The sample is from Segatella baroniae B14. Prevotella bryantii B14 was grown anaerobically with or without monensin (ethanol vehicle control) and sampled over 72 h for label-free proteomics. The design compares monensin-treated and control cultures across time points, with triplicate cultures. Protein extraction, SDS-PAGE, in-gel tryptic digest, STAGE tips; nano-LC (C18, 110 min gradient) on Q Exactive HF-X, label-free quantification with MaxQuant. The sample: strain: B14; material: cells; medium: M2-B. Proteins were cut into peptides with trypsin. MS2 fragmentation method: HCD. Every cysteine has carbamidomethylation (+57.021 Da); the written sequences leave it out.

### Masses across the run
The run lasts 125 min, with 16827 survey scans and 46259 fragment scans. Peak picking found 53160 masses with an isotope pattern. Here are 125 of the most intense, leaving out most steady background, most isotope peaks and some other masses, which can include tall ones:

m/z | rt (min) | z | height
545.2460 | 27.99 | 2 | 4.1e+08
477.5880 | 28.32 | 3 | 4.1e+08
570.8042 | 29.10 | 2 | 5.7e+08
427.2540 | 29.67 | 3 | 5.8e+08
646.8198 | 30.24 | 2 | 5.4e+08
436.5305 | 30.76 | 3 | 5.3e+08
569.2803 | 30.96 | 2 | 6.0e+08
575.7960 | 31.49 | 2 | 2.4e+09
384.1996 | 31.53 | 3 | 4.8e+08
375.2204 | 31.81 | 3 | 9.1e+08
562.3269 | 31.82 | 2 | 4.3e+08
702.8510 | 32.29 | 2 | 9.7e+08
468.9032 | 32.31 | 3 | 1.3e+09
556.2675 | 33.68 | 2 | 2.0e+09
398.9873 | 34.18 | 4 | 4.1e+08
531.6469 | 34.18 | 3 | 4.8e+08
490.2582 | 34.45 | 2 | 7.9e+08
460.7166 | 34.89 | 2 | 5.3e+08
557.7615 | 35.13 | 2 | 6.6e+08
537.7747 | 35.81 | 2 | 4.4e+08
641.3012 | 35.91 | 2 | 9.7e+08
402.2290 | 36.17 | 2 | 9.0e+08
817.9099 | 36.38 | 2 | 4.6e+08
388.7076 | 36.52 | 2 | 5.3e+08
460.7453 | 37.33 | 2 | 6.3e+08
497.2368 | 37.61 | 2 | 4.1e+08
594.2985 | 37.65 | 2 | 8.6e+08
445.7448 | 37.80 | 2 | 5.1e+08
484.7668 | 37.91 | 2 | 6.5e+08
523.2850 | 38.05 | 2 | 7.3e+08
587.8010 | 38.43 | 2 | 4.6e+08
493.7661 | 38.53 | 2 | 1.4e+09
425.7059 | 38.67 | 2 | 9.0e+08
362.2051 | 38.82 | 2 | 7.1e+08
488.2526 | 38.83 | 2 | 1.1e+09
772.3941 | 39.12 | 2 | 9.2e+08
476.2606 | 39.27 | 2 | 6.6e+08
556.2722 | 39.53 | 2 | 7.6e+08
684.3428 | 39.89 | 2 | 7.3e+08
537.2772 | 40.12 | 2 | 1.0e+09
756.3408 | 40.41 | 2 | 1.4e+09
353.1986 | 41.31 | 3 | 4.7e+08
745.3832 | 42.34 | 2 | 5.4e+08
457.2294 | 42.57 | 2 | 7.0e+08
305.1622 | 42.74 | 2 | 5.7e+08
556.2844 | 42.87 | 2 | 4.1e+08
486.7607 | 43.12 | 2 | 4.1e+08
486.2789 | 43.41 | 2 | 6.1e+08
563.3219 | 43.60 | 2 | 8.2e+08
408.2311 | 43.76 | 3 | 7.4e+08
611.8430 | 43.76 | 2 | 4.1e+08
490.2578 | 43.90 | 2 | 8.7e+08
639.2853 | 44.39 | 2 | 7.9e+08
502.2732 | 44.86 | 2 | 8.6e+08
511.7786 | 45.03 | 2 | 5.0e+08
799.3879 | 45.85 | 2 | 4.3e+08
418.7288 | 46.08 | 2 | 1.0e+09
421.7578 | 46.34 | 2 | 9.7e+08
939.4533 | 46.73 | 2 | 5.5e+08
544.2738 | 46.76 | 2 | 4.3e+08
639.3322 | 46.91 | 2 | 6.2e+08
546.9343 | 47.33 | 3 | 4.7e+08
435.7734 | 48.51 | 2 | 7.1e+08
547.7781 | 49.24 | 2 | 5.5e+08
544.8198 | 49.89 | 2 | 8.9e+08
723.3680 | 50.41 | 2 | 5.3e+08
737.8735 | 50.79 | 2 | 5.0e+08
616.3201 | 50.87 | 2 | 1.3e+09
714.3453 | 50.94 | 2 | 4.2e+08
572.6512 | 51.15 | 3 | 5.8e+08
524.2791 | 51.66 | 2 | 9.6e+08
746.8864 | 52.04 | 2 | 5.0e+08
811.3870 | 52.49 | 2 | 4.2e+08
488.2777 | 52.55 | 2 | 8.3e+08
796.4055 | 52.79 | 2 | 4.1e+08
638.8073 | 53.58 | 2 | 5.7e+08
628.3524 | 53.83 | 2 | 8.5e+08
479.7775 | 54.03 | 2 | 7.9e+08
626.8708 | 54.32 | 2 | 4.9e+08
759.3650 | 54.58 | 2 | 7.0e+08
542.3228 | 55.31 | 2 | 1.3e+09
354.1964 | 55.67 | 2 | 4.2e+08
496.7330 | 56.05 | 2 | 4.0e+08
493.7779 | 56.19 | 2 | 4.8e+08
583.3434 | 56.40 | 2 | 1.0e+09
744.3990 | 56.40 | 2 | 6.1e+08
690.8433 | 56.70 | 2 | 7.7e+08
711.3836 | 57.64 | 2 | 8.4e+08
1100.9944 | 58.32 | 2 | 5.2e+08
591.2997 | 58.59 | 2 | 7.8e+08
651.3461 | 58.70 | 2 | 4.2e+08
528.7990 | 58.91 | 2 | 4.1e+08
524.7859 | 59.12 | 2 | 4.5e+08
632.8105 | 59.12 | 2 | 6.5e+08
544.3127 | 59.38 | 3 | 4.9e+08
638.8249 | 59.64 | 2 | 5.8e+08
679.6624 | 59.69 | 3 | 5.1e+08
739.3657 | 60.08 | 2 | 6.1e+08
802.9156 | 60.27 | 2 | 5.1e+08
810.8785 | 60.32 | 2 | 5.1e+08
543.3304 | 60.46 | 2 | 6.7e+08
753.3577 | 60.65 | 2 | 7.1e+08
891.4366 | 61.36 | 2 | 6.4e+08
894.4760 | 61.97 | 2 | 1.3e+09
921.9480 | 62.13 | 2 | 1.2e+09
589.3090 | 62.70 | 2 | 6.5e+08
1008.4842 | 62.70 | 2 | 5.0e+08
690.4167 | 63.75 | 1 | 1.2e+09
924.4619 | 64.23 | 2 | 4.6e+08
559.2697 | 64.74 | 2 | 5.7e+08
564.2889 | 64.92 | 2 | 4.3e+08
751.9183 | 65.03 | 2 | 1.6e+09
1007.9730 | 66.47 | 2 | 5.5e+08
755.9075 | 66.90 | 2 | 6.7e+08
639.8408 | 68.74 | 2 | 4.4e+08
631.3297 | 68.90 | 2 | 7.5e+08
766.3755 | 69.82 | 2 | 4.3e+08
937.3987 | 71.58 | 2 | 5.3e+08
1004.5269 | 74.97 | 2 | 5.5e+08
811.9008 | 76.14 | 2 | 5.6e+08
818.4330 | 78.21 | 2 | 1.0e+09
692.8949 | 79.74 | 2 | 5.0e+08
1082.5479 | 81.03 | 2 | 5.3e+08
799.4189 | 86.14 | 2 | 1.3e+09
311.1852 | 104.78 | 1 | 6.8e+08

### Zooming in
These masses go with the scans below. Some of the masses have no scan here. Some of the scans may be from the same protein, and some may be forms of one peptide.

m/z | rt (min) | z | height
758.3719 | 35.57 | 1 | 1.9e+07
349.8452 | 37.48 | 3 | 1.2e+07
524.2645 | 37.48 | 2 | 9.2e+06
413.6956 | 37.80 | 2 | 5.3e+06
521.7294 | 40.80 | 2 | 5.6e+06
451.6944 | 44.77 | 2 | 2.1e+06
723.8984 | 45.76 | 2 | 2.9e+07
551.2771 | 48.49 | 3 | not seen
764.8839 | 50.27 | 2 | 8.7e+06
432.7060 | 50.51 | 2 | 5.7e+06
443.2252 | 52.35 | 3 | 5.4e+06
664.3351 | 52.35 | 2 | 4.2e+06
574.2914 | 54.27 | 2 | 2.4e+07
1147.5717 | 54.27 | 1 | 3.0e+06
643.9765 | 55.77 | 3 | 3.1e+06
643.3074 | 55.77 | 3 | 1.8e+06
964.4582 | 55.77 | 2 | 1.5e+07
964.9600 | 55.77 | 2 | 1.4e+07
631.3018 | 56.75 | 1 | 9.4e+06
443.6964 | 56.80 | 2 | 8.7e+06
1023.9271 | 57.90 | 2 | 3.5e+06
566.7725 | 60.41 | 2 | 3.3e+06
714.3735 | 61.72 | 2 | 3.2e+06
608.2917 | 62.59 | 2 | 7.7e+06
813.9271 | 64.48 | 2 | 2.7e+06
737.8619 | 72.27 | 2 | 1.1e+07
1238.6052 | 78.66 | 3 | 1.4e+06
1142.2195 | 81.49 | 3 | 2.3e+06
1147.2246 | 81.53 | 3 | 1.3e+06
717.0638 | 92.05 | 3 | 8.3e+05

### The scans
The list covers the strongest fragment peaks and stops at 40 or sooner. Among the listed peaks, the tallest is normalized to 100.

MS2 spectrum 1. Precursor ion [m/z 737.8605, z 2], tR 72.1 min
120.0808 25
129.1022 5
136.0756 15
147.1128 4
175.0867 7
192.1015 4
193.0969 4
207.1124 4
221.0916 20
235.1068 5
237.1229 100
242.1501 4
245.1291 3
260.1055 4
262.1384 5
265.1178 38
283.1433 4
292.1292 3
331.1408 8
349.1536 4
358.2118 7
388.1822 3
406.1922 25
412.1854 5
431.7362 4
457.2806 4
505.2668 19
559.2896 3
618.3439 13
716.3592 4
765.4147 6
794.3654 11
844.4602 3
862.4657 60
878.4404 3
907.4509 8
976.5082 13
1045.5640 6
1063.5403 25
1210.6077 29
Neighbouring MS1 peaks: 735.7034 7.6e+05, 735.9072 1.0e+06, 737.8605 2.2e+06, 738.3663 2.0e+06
Ranking: {"TYFSNPFLVGSDK": "99%"}
Source protein: DUF6850 domain-containing protein (PBR_2885, D8DTC9, Segatella baroniae)
Annotated peaks:
* 147.1128 = y1
* 262.1384 = y2
* 406.1922 = y4
* 618.3439 = y6
* 765.4147 = y7
* 862.4657 = y8
* 431.7362 = y8²⁺
* 976.5082 = y9
* 1063.5403 = y10
* 1210.6077 = y11
* 265.1178 = b2
* 412.1854 = b3
* 129.1022 = y1-H2O
* 388.1822 = y4-H2O
* 844.4602 = y8-H2O
* 237.1229 = a2
* 207.1124 = FS-CO internal
* 235.1068 = FS internal
* 245.1291 = PF internal
* 358.2118 = PFL internal
* 457.2806 = PFLV internal
* 120.0808 = immonium F
* 136.0756 = immonium Y

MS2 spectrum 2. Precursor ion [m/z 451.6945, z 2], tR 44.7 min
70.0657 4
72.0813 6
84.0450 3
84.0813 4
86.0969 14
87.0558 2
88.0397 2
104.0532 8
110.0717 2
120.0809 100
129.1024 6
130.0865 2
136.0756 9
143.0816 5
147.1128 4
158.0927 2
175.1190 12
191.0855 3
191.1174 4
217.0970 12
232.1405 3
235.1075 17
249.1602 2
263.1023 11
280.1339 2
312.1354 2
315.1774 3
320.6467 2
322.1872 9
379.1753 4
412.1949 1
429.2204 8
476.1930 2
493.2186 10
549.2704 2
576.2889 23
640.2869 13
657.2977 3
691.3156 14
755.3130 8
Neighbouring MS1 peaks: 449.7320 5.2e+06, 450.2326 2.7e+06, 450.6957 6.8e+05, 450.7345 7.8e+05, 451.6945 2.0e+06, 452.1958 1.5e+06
Ranking: {"FDFNM(ox)GR": "99%"}
Source protein: DUF6850 domain-containing protein (PBR_2885, D8DTC9, Segatella baroniae)
Annotated peaks:
* 175.1190 = y1
* 232.1405 = y2
* 379.1753 = y3
* 493.2186 = y4
* 640.2869 = y5
* 320.6467 = y5²⁺
* 755.3130 = y6
* 263.1023 = b2
* 158.0927 = y1-NH3
* 315.1774 = y3-CH4SO
* 429.2204 = y4-CH4SO
* 476.1930 = y4-NH3
* 576.2889 = y5-CH4SO
* 312.1354 = y5-NH3²⁺
* 691.3156 = y6-CH4SO
* 235.1075 = a2
* 87.0558 = immonium N
* 88.0397 = immonium D
* 104.0532 = immonium M
* 120.0809 = immonium F

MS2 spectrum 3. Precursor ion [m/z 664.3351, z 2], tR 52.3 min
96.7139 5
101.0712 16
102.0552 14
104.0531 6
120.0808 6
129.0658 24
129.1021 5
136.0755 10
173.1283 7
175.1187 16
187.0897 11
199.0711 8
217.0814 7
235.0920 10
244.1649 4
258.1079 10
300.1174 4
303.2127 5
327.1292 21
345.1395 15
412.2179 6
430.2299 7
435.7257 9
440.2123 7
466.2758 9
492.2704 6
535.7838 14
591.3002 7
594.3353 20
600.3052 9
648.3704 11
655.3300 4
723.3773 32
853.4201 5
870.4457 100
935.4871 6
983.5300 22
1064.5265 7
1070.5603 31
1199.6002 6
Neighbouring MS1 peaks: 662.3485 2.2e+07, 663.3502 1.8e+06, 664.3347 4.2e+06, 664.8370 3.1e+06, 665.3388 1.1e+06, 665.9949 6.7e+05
Ranking: {"GAESIFEQYKR": "99%"}
Source protein: DUF6850 domain-containing protein (PBR_2885, D8DTC9, Segatella baroniae)
Annotated peaks:
* 175.1187 = y1
* 303.2127 = y2
* 466.2758 = y3
* 594.3353 = y4
* 723.3773 = y5
* 870.4457 = y6
* 435.7257 = y6²⁺
* 983.5300 = y7
* 492.2704 = y7²⁺
* 1070.5603 = y8
* 535.7838 = y8²⁺
* 1199.6002 = y9
* 600.3052 = y9²⁺
* 129.0658 = b2
* 258.1079 = b3
* 345.1395 = b4
* 853.4201 = y6-NH3
* 591.3002 = y9-H2O²⁺
* 327.1292 = b4-H2O
* 440.2123 = b5-H2O
* 101.0712 = a2
* 655.3300 = precursor-H2O²⁺
* 199.0711 = ES-H2O internal
* 217.0814 = ES internal
* 102.0552 = immonium E
* 120.0808 = immonium F
* 136.0755 = immonium Y

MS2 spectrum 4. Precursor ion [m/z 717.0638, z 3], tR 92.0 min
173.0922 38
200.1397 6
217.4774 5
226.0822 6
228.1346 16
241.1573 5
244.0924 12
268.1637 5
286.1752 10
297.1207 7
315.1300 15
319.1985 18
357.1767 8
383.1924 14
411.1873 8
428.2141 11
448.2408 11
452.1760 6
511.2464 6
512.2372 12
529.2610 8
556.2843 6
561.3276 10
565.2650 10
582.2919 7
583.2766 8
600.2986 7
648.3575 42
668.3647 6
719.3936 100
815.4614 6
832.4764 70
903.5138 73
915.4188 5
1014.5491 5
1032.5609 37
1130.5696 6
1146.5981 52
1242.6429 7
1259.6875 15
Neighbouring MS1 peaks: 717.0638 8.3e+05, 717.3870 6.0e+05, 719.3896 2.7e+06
Ranking: unknown

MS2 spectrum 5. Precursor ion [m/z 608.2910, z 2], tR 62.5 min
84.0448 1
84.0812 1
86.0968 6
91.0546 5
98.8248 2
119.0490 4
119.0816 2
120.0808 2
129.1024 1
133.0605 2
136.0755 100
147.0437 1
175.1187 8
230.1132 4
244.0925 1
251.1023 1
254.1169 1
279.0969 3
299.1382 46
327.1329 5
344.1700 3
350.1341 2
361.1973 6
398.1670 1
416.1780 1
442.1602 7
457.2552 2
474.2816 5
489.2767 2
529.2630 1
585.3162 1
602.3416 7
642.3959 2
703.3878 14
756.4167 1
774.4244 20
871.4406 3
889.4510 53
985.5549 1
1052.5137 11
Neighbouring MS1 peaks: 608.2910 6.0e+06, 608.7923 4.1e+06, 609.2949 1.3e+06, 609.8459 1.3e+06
Ranking: {"YYDATQLWR": "99%"}
Source protein: DUF6850 domain-containing protein (PBR_2885, D8DTC9, Segatella baroniae)
Annotated peaks:
* 175.1187 = y1
* 361.1973 = y2
* 474.2816 = y3
* 602.3416 = y4
* 703.3878 = y5
* 774.4244 = y6
* 889.4510 = y7
* 1052.5137 = y8
* 327.1329 = b2
* 442.1602 = b3
* 344.1700 = y2-NH3
* 457.2552 = y3-NH3
* 585.3162 = y4-NH3
* 756.4167 = y6-H2O
* 871.4406 = y7-H2O
* 299.1382 = a2
* 230.1132 = TQ internal
* 251.1023 = YD-CO internal
* 279.0969 = YD internal
* 350.1341 = YDA internal
* 416.1780 = DATQ internal
* 84.0448 = immonium Q-NH3
* 86.0968 = immonium L/I
* 136.0755 = immonium Y

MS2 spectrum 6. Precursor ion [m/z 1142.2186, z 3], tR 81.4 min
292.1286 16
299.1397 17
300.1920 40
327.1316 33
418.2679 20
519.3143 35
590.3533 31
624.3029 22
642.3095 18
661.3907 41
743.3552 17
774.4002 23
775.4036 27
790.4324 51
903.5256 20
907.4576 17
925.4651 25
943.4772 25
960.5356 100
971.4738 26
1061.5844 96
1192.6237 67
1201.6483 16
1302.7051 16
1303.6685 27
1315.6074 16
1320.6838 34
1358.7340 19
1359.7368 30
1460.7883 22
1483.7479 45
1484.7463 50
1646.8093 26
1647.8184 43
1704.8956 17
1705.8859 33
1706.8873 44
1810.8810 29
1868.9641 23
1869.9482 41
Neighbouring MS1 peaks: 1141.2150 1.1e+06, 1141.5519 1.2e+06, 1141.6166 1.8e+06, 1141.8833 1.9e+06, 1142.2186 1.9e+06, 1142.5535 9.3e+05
Ranking: {"ESQPSLTTVQEDPSLYYYQMTGLEAATGTLK with an M+3 precursor": "99%"}
Source protein: DUF6850 domain-containing protein (PBR_2885, D8DTC9, Segatella baroniae)
Annotated peaks:
* 418.2679 = y4
* 519.3143 = y5
* 590.3533 = y6
* 661.3907 = y7
* 790.4324 = y8
* 903.5256 = y9
* 960.5356 = y10
* 1061.5844 = y11
* 1192.6237 = y12
* 1320.6838 = y13
* 1483.7479 = y14
* 1646.8093 = y15
* 642.3095 = b6
* 743.3552 = b7
* 943.4772 = b9
* 1315.6074 = b12
* 1303.6685 = y13-NH3
* 327.1316 = b3-H2O
* 624.3029 = b6-H2O
* 925.4651 = b9-H2O
* 292.1286 = YQ internal
* 1484.7463 = y14 iso1
* 1647.8184 = y15 iso1

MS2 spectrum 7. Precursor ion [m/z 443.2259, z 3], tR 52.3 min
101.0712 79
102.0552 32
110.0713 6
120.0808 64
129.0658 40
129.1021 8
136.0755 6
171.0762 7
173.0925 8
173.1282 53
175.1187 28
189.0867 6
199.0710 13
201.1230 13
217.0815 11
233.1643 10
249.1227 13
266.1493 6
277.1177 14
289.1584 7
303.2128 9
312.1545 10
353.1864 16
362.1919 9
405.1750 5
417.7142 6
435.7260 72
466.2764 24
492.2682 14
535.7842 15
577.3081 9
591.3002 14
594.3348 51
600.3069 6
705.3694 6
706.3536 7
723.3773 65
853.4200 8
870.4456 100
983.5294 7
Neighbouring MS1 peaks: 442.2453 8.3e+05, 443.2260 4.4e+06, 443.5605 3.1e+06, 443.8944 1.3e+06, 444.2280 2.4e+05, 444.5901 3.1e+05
Same neutral mass as scan 3, at another charge and at about the same time. The peaks in common include that scan's y4, y5, y6, y6²⁺, y7, y7²⁺, y8²⁺ and y9²⁺.
Ranking: {"GAESIFEQYKR": "99%"}
Source protein: DUF6850 domain-containing protein (PBR_2885, D8DTC9, Segatella baroniae)
Annotated peaks:
* 175.1187 = y1
* 303.2128 = y2
* 466.2764 = y3
* 594.3348 = y4
* 723.3773 = y5
* 362.1919 = y5²⁺
* 870.4456 = y6
* 435.7260 = y6²⁺
* 983.5294 = y7
* 492.2682 = y7²⁺
* 535.7842 = y8²⁺
* 600.3069 = y9²⁺
* 129.0658 = b2
* 577.3081 = y4-NH3
* 289.1584 = y4-NH3²⁺
* 705.3694 = y5-H2O
* 706.3536 = y5-NH3
* 353.1864 = y5-H2O²⁺
* 853.4200 = y6-NH3
* 591.3002 = y9-H2O²⁺
* 101.0712 = a2
* 173.1282 = SI-CO internal
* 189.0867 = ES-CO internal
* 199.0710 = ES-H2O internal
* 201.1230 = SI internal
* 217.0815 = ES internal
* 249.1227 = FE-CO internal
* 277.1177 = FE internal
* 405.1750 = FEQ internal
* 102.0552 = immonium E
* 120.0808 = immonium F
* 136.0755 = immonium Y

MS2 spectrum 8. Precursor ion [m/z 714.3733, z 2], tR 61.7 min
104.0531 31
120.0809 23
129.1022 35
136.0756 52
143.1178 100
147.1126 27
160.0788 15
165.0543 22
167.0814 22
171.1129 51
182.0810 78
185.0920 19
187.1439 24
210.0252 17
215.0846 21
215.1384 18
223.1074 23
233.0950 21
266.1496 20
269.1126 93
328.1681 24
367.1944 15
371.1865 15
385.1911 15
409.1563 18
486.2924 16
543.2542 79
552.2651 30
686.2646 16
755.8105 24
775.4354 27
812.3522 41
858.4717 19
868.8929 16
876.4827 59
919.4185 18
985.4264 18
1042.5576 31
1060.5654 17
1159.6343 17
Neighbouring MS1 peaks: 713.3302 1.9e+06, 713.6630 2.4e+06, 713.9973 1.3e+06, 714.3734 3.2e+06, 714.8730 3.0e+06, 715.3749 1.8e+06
Ranking: {"KLEYQLTPSVSY": "90%"}
Source protein: DUF6850 domain-containing protein (PBR_2885, D8DTC9, Segatella baroniae)
Annotated peaks:
* 182.0810 = y1
* 269.1126 = y2
* 552.2651 = y5
* 775.4354 = b6
* 876.4827 = b7
* 1060.5654 = b9
* 1159.6343 = b10
* 858.4717 = b7-H2O
* 1042.5576 = b9-H2O
* 136.0756 = immonium Y

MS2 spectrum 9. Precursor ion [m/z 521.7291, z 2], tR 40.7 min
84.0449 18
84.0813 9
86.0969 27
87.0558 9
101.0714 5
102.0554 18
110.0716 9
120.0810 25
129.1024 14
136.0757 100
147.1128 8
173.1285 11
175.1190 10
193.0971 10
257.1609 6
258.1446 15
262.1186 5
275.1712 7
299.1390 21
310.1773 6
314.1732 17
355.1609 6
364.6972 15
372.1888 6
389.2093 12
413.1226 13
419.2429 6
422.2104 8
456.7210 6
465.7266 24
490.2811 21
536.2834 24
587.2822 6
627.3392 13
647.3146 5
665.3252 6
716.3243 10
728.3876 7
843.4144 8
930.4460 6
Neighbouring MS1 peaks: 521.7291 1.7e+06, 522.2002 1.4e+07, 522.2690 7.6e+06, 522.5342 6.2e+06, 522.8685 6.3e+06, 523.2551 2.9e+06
Ranking: {"YYEYNYK": "98%"}
Source protein: DUF6850 domain-containing protein (PBR_2885, D8DTC9, Segatella baroniae)
Annotated peaks:
* 147.1128 = y1
* 310.1773 = y2
* 587.2822 = y4
* 716.3243 = y5
* 129.1024 = y1-H2O
* 299.1390 = a2
* 84.0449 = immonium E-H2O
* 84.0813 = immonium K-NH3
* 87.0558 = immonium N
* 102.0554 = immonium E
* 136.0757 = immonium Y

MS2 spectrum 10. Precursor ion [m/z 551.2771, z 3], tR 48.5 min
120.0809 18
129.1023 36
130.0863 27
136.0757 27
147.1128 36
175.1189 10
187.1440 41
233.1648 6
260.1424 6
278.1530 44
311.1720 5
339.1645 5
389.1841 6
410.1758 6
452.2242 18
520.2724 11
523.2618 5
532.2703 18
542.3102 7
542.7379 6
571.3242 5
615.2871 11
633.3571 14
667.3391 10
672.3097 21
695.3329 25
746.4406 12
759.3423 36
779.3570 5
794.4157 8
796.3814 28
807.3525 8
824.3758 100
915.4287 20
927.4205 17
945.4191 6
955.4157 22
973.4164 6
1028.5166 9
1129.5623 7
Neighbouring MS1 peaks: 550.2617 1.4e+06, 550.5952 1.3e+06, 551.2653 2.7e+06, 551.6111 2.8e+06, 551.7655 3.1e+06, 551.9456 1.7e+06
Ranking: {"TIGNHTLGVSGYYNR": "99%"}
Source protein: DUF6850 domain-containing protein (PBR_2885, D8DTC9, Segatella baroniae)
Annotated peaks:
* 175.1189 = y1
* 452.2242 = y3
* 615.2871 = y4
* 672.3097 = y5
* 759.3423 = y6
* 915.4287 = y8
* 1028.5166 = y9
* 1129.5623 = y10
* 523.2618 = b5
* 794.4157 = b8
* 187.1440 = a2
* 410.1758 = GNHT internal
* 136.0757 = immonium Y

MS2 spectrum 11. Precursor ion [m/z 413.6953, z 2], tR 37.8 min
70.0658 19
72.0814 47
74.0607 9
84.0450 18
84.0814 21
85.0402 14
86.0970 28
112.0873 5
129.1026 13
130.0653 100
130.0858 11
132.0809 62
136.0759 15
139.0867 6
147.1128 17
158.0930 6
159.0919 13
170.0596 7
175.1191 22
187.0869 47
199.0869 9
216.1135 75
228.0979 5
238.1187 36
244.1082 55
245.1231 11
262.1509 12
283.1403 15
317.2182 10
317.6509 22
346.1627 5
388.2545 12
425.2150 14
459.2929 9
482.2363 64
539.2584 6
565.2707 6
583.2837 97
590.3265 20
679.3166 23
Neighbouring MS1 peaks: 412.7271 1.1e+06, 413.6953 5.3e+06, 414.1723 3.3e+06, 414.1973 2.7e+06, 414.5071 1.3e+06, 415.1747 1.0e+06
Ranking: {"GWTGYSR": "99%"}
Source protein: DUF6850 domain-containing protein (PBR_2885, D8DTC9, Segatella baroniae)
Annotated peaks:
* 175.1191 = y1
* 262.1509 = y2
* 425.2150 = y3
* 482.2363 = y4
* 583.2837 = y5
* 244.1082 = b2
* 158.0930 = y1-NH3
* 245.1231 = y2-NH3
* 565.2707 = y5-H2O
* 283.1403 = y5-H2O²⁺
* 216.1135 = a2
* 74.0607 = immonium T
* 112.0873 = immonium R-NH3
* 136.0759 = immonium Y
* 159.0919 = immonium W

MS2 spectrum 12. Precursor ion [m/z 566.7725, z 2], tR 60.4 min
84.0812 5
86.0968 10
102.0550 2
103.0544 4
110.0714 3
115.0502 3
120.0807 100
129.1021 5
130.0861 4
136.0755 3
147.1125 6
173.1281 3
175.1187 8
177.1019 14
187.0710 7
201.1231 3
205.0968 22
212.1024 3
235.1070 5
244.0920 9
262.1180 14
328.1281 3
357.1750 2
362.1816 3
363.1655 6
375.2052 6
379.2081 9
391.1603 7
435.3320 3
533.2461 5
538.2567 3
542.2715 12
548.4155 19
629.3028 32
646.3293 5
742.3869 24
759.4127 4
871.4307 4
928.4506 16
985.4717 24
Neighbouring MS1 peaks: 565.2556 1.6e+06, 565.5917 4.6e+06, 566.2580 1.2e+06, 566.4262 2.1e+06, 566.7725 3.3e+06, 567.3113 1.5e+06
Ranking: {"FGGELSYGFR": "99%"}
Source protein: DUF6850 domain-containing protein (PBR_2885, D8DTC9, Segatella baroniae)
Annotated peaks:
* 175.1187 = y1
* 379.2081 = y3
* 542.2715 = y4
* 629.3028 = y5
* 742.3869 = y6
* 871.4307 = y7
* 928.4506 = y8
* 985.4717 = y9
* 205.0968 = b2
* 262.1180 = b3
* 391.1603 = b4
* 362.1816 = y3-NH3
* 177.1019 = a2
* 363.1655 = a4
* 115.0502 = GG internal
* 173.1281 = LS-CO internal
* 187.0710 = GE internal
* 201.1231 = LS internal
* 244.0920 = GGE internal
* 357.1750 = GGEL internal
* 86.0968 = immonium L/I
* 102.0550 = immonium E
* 120.0807 = immonium F
* 136.0755 = immonium Y

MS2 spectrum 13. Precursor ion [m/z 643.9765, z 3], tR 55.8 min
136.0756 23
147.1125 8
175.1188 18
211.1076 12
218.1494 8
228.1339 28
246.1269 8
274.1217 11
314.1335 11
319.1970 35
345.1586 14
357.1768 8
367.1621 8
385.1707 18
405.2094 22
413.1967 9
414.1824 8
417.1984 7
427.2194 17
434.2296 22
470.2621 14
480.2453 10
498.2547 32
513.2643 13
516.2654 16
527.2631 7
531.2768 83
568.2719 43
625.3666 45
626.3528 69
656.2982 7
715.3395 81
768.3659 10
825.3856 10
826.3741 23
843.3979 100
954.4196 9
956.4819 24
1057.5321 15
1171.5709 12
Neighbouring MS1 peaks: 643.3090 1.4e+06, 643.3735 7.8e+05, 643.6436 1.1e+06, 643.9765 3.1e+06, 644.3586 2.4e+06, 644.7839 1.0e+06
Ranking: {"VQEGNQTNTLQFYTER with an M+2 precursor": "99%"}
Source protein: DUF6850 domain-containing protein (PBR_2885, D8DTC9, Segatella baroniae)
Annotated peaks:
* 175.1188 = y1
* 405.2094 = y3
* 568.2719 = y4
* 715.3395 = y5
* 843.3979 = y6
* 956.4819 = y7
* 1057.5321 = y8
* 1171.5709 = y9
* 228.1339 = b2
* 357.1768 = b3
* 656.2982 = b6
* 825.3856 = y6-H2O
* 826.3741 = y6-NH3
* 413.1967 = y6-H2O²⁺
* 211.1076 = b2-NH3
* 954.4196 = b9-H2O
* 136.0756 = immonium Y

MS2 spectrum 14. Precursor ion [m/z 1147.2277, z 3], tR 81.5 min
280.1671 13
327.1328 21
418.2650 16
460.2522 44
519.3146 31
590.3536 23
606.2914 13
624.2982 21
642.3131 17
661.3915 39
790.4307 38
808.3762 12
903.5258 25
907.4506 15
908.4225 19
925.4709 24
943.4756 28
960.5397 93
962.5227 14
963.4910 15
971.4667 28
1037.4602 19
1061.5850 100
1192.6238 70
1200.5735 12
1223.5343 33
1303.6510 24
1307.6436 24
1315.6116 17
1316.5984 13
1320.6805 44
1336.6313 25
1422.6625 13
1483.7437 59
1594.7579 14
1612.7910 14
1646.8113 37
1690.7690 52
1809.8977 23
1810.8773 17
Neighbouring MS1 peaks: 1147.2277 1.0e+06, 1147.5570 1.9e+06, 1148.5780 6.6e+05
Ranking: {"ESQPSLTTVQEDP(ox)SLYYYQMTGLEAATGTLK with an M+2 precursor": "90%"}
Source protein: DUF6850 domain-containing protein (PBR_2885, D8DTC9, Segatella baroniae)
Annotated peaks:
* 418.2650 = y4
* 519.3146 = y5
* 590.3536 = y6
* 661.3915 = y7
* 790.4307 = y8
* 903.5258 = y9
* 960.5397 = y10
* 1061.5850 = y11
* 1192.6238 = y12
* 1320.6805 = y13
* 1483.7437 = y14
* 1646.8113 = y15
* 1809.8977 = y16
* 642.3131 = b6
* 943.4756 = b9
* 1200.5735 = b11
* 1315.6116 = b12
* 1303.6510 = y13-NH3
* 327.1328 = b3-H2O
* 624.2982 = b6-H2O
* 925.4709 = b9-H2O

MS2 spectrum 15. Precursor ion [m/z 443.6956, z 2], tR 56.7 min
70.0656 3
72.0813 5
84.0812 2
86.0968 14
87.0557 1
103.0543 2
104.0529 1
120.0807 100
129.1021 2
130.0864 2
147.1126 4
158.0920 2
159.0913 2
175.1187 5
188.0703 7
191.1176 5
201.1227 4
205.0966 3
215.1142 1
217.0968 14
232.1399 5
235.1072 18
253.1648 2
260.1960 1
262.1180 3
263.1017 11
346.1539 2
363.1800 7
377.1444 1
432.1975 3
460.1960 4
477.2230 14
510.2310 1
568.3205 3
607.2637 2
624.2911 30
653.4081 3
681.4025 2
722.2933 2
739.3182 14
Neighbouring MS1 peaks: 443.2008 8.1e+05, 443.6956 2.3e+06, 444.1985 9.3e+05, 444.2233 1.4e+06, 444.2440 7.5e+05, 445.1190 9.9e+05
Compared with scan 2, the neutral mass is about 16.00 Da lighter. Recurring here: scan 2's b2, y1 and y2. Shifted by that mass: that scan's y3 to 363.1800, y4 to 477.2230, y5 to 624.2911, y6 to 739.3182.
Ranking: {"FDFNMGR": "99%"}
Source protein: DUF6850 domain-containing protein (PBR_2885, D8DTC9, Segatella baroniae)
Annotated peaks:
* 175.1187 = y1
* 232.1399 = y2
* 363.1800 = y3
* 477.2230 = y4
* 624.2911 = y5
* 739.3182 = y6
* 263.1017 = b2
* 158.0920 = y1-NH3
* 215.1142 = y2-NH3
* 346.1539 = y3-NH3
* 460.1960 = y4-NH3
* 607.2637 = y5-NH3
* 722.2933 = y6-NH3
* 235.1072 = a2
* 262.1180 = FN internal
* 377.1444 = DFN internal
* 87.0557 = immonium N
* 104.0529 = immonium M
* 120.0807 = immonium F

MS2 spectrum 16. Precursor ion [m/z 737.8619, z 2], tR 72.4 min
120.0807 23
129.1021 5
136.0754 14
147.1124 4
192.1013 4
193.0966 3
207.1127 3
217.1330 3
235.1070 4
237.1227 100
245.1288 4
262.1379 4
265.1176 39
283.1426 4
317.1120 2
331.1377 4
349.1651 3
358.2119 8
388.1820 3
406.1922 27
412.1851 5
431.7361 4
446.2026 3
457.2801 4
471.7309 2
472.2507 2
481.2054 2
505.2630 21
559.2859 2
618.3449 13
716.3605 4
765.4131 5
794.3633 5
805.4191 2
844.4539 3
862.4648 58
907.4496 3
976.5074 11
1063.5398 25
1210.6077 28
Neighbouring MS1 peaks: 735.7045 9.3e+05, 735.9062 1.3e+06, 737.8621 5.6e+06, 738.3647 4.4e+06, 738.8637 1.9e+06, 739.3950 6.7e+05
Same precursor as scan 1 and at about the same time. Shared peaks include that scan's y4, y6, y7, y8, y8²⁺, y9, y10 and y11.
Ranking: {"TYFSNPFLVGSDK": "99%"}
Source protein: DUF6850 domain-containing protein (PBR_2885, D8DTC9, Segatella baroniae)
Annotated peaks:
* 147.1124 = y1
* 262.1379 = y2
* 406.1922 = y4
* 505.2630 = y5
* 618.3449 = y6
* 765.4131 = y7
* 862.4648 = y8
* 431.7361 = y8²⁺
* 976.5074 = y9
* 1063.5398 = y10
* 1210.6077 = y11
* 265.1176 = b2
* 412.1851 = b3
* 129.1021 = y1-H2O
* 388.1820 = y4-H2O
* 844.4539 = y8-H2O
* 481.2054 = b4-H2O
* 237.1227 = a2
* 207.1127 = FS-CO internal
* 217.1330 = PF-CO internal
* 235.1070 = FS internal
* 245.1288 = PF internal
* 358.2119 = PFL internal
* 446.2026 = FSNP internal
* 457.2801 = PFLV internal
* 472.2507 = NPFL internal
* 120.0807 = immonium F
* 136.0754 = immonium Y

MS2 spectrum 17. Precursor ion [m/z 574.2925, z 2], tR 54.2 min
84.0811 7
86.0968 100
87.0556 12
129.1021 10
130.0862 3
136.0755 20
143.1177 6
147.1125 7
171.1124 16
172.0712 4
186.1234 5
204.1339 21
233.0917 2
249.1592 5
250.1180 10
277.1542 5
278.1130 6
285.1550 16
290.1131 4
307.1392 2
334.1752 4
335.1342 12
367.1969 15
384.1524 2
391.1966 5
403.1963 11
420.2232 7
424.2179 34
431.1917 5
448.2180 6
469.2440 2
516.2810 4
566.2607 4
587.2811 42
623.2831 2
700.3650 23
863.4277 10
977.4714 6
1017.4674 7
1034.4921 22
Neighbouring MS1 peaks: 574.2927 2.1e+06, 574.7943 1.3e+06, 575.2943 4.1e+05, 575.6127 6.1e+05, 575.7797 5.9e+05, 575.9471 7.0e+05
Ranking: {"IGNYLYGYGK": "99%"}
Source protein: DUF6850 domain-containing protein (PBR_2885, D8DTC9, Segatella baroniae)
Annotated peaks:
* 147.1125 = y1
* 204.1339 = y2
* 367.1969 = y3
* 424.2179 = y4
* 587.2811 = y5
* 700.3650 = y6
* 863.4277 = y7
* 977.4714 = y8
* 1034.4921 = y9
* 171.1124 = b2
* 285.1550 = b3
* 448.2180 = b4
* 129.1021 = y1-H2O
* 130.0862 = y1-NH3
* 186.1234 = y2-H2O
* 1017.4674 = y9-NH3
* 431.1917 = b4-NH3
* 143.1177 = a2
* 420.2232 = a4
* 172.0712 = GN internal
* 249.1592 = YL-CO internal
* 250.1180 = NY-CO internal
* 277.1542 = YL internal
* 278.1130 = NY internal
* 334.1752 = LYG internal
* 335.1342 = GNY internal
* 384.1524 = YGY internal
* 391.1966 = NYL internal
* 84.0811 = immonium K-NH3
* 86.0968 = immonium L/I
* 87.0556 = immonium N
* 136.0755 = immonium Y

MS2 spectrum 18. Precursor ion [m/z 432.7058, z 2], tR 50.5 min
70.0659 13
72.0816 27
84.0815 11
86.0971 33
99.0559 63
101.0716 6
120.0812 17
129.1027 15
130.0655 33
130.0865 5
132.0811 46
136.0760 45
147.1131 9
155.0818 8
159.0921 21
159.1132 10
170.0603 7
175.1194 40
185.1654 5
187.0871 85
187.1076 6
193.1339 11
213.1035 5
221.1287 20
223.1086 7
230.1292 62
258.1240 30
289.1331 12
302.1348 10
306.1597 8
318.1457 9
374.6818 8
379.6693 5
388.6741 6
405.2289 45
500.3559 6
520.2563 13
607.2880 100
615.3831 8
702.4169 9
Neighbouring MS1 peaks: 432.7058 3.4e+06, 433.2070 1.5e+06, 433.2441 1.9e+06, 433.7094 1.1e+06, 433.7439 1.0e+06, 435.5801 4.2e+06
Ranking: {"AWSDVMR": "99%"}
Source protein: DUF6850 domain-containing protein (PBR_2885, D8DTC9, Segatella baroniae)
Annotated peaks:
* 175.1194 = y1
* 306.1597 = y2
* 405.2289 = y3
* 520.2563 = y4
* 607.2880 = y5
* 258.1240 = b2
* 289.1331 = y2-NH3
* 388.6741 = y6-NH3²⁺
* 230.1292 = a2
* 302.1348 = SDV internal
* 72.0816 = immonium V
* 159.0921 = immonium W

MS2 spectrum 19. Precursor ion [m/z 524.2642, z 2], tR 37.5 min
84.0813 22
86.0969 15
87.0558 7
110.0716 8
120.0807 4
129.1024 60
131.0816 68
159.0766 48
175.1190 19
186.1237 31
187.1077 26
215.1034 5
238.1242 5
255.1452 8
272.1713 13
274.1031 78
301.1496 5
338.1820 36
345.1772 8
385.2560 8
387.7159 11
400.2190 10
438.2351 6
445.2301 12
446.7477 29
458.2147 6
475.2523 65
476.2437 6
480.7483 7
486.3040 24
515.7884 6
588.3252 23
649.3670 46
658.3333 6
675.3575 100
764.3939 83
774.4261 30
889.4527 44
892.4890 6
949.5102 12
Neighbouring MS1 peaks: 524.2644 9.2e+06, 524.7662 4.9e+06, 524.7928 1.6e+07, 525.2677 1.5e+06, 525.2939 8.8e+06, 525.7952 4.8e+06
Ranking: {"SADVSLHYR": "99%"}
Source protein: DUF6850 domain-containing protein (PBR_2885, D8DTC9, Segatella baroniae)
Annotated peaks:
* 175.1190 = y1
* 338.1820 = y2
* 588.3252 = y4
* 675.3575 = y5
* 774.4261 = y6
* 387.7159 = y6²⁺
* 889.4527 = y7
* 445.2301 = y7²⁺
* 480.7483 = y8²⁺
* 159.0766 = b2
* 274.1031 = b3
* 458.2147 = y3-NH3
* 658.3333 = y5-NH3
* 131.0816 = a2
* 187.1077 = VS internal
* 215.1034 = DV internal
* 86.0969 = immonium L/I
* 110.0716 = immonium H
Likely also present: VGKDYTLPR [z=2] - y2 272.1713, y3 385.2560, b4 400.2190, y4 486.3040, y5 649.3670, y6 764.3939, y7 892.4890, y8 949.5102

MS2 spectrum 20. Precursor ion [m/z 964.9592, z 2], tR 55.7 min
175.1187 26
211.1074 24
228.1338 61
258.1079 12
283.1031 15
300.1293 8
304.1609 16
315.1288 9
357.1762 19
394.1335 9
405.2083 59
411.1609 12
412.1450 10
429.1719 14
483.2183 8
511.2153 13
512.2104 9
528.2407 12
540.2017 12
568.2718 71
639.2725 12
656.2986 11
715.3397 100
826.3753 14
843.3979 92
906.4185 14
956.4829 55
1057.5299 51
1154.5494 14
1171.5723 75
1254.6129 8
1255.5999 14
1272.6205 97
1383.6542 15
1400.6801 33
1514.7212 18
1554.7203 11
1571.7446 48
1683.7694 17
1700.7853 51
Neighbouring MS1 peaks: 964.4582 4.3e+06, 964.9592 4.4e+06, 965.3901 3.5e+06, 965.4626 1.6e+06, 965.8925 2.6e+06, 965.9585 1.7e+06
Ranking: {"VQEGNQTNTLQFYTER with an M+1 precursor": "99%"}
Source protein: DUF6850 domain-containing protein (PBR_2885, D8DTC9, Segatella baroniae)
Annotated peaks:
* 175.1187 = y1
* 304.1609 = y2
* 405.2083 = y3
* 568.2718 = y4
* 715.3397 = y5
* 843.3979 = y6
* 956.4829 = y7
* 1057.5299 = y8
* 1171.5723 = y9
* 1272.6205 = y10
* 1400.6801 = y11
* 1514.7212 = y12
* 1571.7446 = y13
* 1700.7853 = y14
* 228.1338 = b2
* 357.1762 = b3
* 528.2407 = b5
* 656.2986 = b6
* 826.3753 = y6-NH3
* 1154.5494 = y9-NH3
* 1254.6129 = y10-H2O
* 1255.5999 = y10-NH3
* 1383.6542 = y11-NH3
* 1554.7203 = y13-NH3
* 1683.7694 = y14-NH3
* 906.4185 = y15-NH3²⁺
* 211.1074 = b2-NH3
* 511.2153 = b5-NH3
* 639.2725 = b6-NH3
* 258.1079 = QE internal
* 300.1293 = GNQ internal
* 315.1288 = QEG internal
* 429.1719 = QEGN internal

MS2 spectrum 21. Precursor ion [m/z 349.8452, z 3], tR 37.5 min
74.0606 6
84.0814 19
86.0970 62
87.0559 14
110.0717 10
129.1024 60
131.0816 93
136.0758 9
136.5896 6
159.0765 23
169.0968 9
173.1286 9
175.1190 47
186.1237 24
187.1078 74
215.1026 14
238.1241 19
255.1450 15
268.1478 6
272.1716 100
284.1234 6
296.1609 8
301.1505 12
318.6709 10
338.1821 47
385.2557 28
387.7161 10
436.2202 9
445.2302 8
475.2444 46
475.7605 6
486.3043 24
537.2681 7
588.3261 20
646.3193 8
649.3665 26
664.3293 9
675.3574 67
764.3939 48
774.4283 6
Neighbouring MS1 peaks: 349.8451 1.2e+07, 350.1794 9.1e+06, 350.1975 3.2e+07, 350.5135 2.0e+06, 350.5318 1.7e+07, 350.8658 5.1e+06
The same neutral mass as scan 19, in a different charge state and at about the same time. Shared peaks include scan 19's b2, y1, y2, y4, y5, y6, y6²⁺ and y7²⁺.
Ranking: {"SADVSLHYR": "99%"}
Source protein: DUF6850 domain-containing protein (PBR_2885, D8DTC9, Segatella baroniae)
Annotated peaks:
* 175.1190 = y1
* 338.1821 = y2
* 475.2444 = y3
* 238.1241 = y3²⁺
* 588.3261 = y4
* 675.3574 = y5
* 774.4283 = y6
* 387.7161 = y6²⁺
* 445.2302 = y7²⁺
* 159.0765 = b2
* 436.2202 = y7-H2O²⁺
* 131.0816 = a2
* 169.0968 = VS-H2O internal
* 187.1078 = VS internal
* 215.1026 = DV internal
* 86.0970 = immonium L/I
* 110.0717 = immonium H
* 136.0758 = immonium Y
Likely also present: VGKDYTLPR [z=3] - y2 272.1716, y3 385.2557, y4 486.3043, y5 649.3665, b6 664.3293, y6 764.3939

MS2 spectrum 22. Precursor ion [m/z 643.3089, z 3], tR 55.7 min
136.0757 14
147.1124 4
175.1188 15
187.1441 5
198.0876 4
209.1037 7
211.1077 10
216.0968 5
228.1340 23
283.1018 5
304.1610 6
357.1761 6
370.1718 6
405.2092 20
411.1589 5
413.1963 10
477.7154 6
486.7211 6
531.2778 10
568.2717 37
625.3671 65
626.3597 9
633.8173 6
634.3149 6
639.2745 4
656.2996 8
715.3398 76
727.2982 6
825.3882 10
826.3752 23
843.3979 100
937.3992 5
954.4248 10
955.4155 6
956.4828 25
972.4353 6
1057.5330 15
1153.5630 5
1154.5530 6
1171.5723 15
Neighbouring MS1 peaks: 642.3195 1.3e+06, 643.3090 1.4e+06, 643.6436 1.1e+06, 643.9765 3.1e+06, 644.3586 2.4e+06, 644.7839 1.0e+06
Ranking: {"VQEGNQTNTLQFYTER": "99%"}
Source protein: DUF6850 domain-containing protein (PBR_2885, D8DTC9, Segatella baroniae)
Annotated peaks:
* 175.1188 = y1
* 304.1610 = y2
* 405.2092 = y3
* 568.2717 = y4
* 715.3398 = y5
* 843.3979 = y6
* 956.4828 = y7
* 1057.5330 = y8
* 1171.5723 = y9
* 228.1340 = b2
* 357.1761 = b3
* 656.2996 = b6
* 972.4353 = b9
* 825.3882 = y6-H2O
* 826.3752 = y6-NH3
* 413.1963 = y6-H2O²⁺
* 1153.5630 = y9-H2O
* 1154.5530 = y9-NH3
* 211.1077 = b2-NH3
* 639.2745 = b6-NH3
* 954.4248 = b9-H2O
* 955.4155 = b9-NH3
* 198.0876 = TN-H2O internal
* 216.0968 = TN internal
* 136.0757 = immonium Y

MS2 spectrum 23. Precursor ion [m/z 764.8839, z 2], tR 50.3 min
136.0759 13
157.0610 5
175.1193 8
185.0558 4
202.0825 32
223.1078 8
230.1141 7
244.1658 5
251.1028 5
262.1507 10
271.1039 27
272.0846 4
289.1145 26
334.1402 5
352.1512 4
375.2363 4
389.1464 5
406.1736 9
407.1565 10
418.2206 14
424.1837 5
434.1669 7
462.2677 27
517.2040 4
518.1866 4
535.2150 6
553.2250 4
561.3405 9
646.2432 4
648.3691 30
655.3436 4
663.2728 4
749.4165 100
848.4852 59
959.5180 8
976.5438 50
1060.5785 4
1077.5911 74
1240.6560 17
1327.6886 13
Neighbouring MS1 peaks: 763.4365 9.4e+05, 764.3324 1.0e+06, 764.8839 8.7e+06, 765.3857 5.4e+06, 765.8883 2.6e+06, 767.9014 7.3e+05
Ranking: {"SNSYTQVTSVSISR": "99%"}
Source protein: DUF6850 domain-containing protein (PBR_2885, D8DTC9, Segatella baroniae)
Annotated peaks:
* 175.1193 = y1
* 262.1507 = y2
* 375.2363 = y3
* 462.2677 = y4
* 561.3405 = y5
* 648.3691 = y6
* 749.4165 = y7
* 848.4852 = y8
* 976.5438 = y9
* 1077.5911 = y10
* 1240.6560 = y11
* 1327.6886 = y12
* 202.0825 = b2
* 289.1145 = b3
* 553.2250 = b5
* 959.5180 = y9-NH3
* 655.3436 = y12-H2O²⁺
* 185.0558 = b2-NH3
* 271.1039 = b3-H2O
* 272.0846 = b3-NH3
* 434.1669 = b4-H2O
* 535.2150 = b5-H2O
* 663.2728 = b6-H2O
* 223.1078 = SY-CO internal
* 230.1141 = TQ internal
* 251.1028 = SY internal
* 334.1402 = SYT-H2O internal
* 352.1512 = SYT internal
* 136.0759 = immonium Y

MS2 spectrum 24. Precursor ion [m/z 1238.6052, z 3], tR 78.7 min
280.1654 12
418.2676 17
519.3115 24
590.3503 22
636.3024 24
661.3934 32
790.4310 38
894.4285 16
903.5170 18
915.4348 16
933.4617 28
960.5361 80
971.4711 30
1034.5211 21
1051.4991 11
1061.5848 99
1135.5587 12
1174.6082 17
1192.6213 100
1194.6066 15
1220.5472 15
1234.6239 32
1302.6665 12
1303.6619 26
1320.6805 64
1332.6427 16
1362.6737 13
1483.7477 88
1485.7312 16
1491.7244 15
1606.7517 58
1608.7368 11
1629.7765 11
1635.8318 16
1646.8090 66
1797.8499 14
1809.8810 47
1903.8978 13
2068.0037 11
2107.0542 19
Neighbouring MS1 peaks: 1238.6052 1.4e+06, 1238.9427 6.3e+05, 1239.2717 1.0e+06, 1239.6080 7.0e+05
Ranking: {"YKESQPSLTTVQEDPSLYYYQMTGLEAATGTLK with an M+1 precursor": "99%"}
Source protein: DUF6850 domain-containing protein (PBR_2885, D8DTC9, Segatella baroniae)
Annotated peaks:
* 418.2676 = y4
* 519.3115 = y5
* 590.3503 = y6
* 661.3934 = y7
* 790.4310 = y8
* 903.5170 = y9
* 960.5361 = y10
* 1061.5848 = y11
* 1192.6213 = y12
* 1320.6805 = y13
* 1483.7477 = y14
* 1646.8090 = y15
* 1809.8810 = y16
* 2107.0542 = y19
* 636.3024 = b5
* 933.4617 = b8
* 1034.5211 = b9
* 1135.5587 = b10
* 1234.6239 = b11
* 1362.6737 = b12
* 1491.7244 = b13
* 1606.7517 = b14
* 1903.8978 = b17
* 1174.6082 = y12-H2O
* 1302.6665 = y13-H2O
* 1303.6619 = y13-NH3
* 1629.7765 = y15-NH3

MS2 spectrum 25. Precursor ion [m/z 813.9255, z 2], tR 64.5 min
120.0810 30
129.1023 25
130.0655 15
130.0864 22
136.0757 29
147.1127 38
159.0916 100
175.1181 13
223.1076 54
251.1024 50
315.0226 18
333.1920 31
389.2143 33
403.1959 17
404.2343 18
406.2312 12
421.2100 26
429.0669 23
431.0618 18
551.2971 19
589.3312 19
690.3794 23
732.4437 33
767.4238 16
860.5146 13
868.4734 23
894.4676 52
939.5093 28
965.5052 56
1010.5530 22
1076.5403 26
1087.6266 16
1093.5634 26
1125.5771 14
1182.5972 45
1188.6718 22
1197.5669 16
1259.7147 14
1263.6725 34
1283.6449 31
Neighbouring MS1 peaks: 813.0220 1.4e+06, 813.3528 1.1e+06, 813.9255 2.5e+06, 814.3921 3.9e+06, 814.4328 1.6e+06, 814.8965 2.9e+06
Ranking: {"SYIGLQAGFTSINQK": "99%"}
Source protein: DUF6850 domain-containing protein (PBR_2885, D8DTC9, Segatella baroniae)
Annotated peaks:
* 147.1127 = y1
* 389.2143 = y3
* 589.3312 = y5
* 690.3794 = y6
* 894.4676 = y8
* 965.5052 = y9
* 1093.5634 = y10
* 1263.6725 = y12
* 251.1024 = b2
* 421.2100 = b4
* 129.1023 = y1-H2O
* 130.0864 = y1-NH3
* 1076.5403 = y10-NH3
* 403.1959 = b4-H2O
* 223.1076 = a2
* 120.0810 = immonium F
* 136.0757 = immonium Y
Likely also present: GTWTGDAATFTLTASK [z=2] - y4 406.2312, y8 868.4734, y9 939.5093, y10 1010.5530, y11 1125.5771, y12 1182.5972, y13 1283.6449

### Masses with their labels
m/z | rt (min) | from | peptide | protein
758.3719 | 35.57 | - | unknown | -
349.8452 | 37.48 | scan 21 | SADVSLHYR | DUF6850 domain-containing protein (D8DTC9)
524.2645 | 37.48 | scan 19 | SADVSLHYR | DUF6850 domain-containing protein (D8DTC9)
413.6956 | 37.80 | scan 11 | GWTGYSR | DUF6850 domain-containing protein (D8DTC9)
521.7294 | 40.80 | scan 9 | YYEYNYK | DUF6850 domain-containing protein (D8DTC9)
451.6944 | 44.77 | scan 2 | FDFNM(ox)GR | DUF6850 domain-containing protein (D8DTC9)
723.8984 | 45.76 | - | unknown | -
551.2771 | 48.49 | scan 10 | TIGNHTLGVSGYYNR | DUF6850 domain-containing protein (D8DTC9)
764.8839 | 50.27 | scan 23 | SNSYTQVTSVSISR | DUF6850 domain-containing protein (D8DTC9)
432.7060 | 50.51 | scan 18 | AWSDVMR | DUF6850 domain-containing protein (D8DTC9)
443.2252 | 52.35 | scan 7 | GAESIFEQYKR | DUF6850 domain-containing protein (D8DTC9)
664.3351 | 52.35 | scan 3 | GAESIFEQYKR | DUF6850 domain-containing protein (D8DTC9)
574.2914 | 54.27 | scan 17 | IGNYLYGYGK | DUF6850 domain-containing protein (D8DTC9)
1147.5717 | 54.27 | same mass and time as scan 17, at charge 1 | IGNYLYGYGK | DUF6850 domain-containing protein (D8DTC9)
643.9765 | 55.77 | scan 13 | VQEGNQTNTLQFYTER with an M+2 precursor | DUF6850 domain-containing protein (D8DTC9)
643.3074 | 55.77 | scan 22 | VQEGNQTNTLQFYTER | DUF6850 domain-containing protein (D8DTC9)
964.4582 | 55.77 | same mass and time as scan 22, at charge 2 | VQEGNQTNTLQFYTER | DUF6850 domain-containing protein (D8DTC9)
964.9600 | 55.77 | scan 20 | VQEGNQTNTLQFYTER with an M+1 precursor | DUF6850 domain-containing protein (D8DTC9)
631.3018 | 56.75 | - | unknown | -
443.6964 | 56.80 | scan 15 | FDFNMGR | DUF6850 domain-containing protein (D8DTC9)
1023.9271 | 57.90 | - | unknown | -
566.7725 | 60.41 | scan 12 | FGGELSYGFR | DUF6850 domain-containing protein (D8DTC9)
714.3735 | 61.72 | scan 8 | KLEYQLTPSVSY | DUF6850 domain-containing protein (D8DTC9)
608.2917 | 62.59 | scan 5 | YYDATQLWR | DUF6850 domain-containing protein (D8DTC9)
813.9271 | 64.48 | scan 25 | SYIGLQAGFTSINQK | DUF6850 domain-containing protein (D8DTC9)
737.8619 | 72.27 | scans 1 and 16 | TYFSNPFLVGSDK | DUF6850 domain-containing protein (D8DTC9)
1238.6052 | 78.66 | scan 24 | YKESQPSLTTVQEDPSLYYYQMTGLEAATGTLK with an M+1 precursor | DUF6850 domain-containing protein (D8DTC9)
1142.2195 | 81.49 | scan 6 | ESQPSLTTVQEDPSLYYYQMTGLEAATGTLK with an M+3 precursor | DUF6850 domain-containing protein (D8DTC9)
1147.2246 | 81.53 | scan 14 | ESQPSLTTVQEDP(ox)SLYYYQMTGLEAATGTLK with an M+2 precursor | DUF6850 domain-containing protein (D8DTC9)
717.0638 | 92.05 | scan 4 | unknown | -

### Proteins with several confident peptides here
- Scans 1, 2, 3, 5, 6, 7, 8, 9, 10, 11, 12, 13, 14, 15, 16, 17, 18, 19, 20, 21, 22, 23, 24 and 25: 17 peptides of DUF6850 domain-containing protein (PBR_2885, D8DTC9, Segatella baroniae). These scans cover residues 32-40, 73-88, 92-108, 113-132, 180-246, 253-287, 292-298, 361-369 and 380-394 of its 467 residues.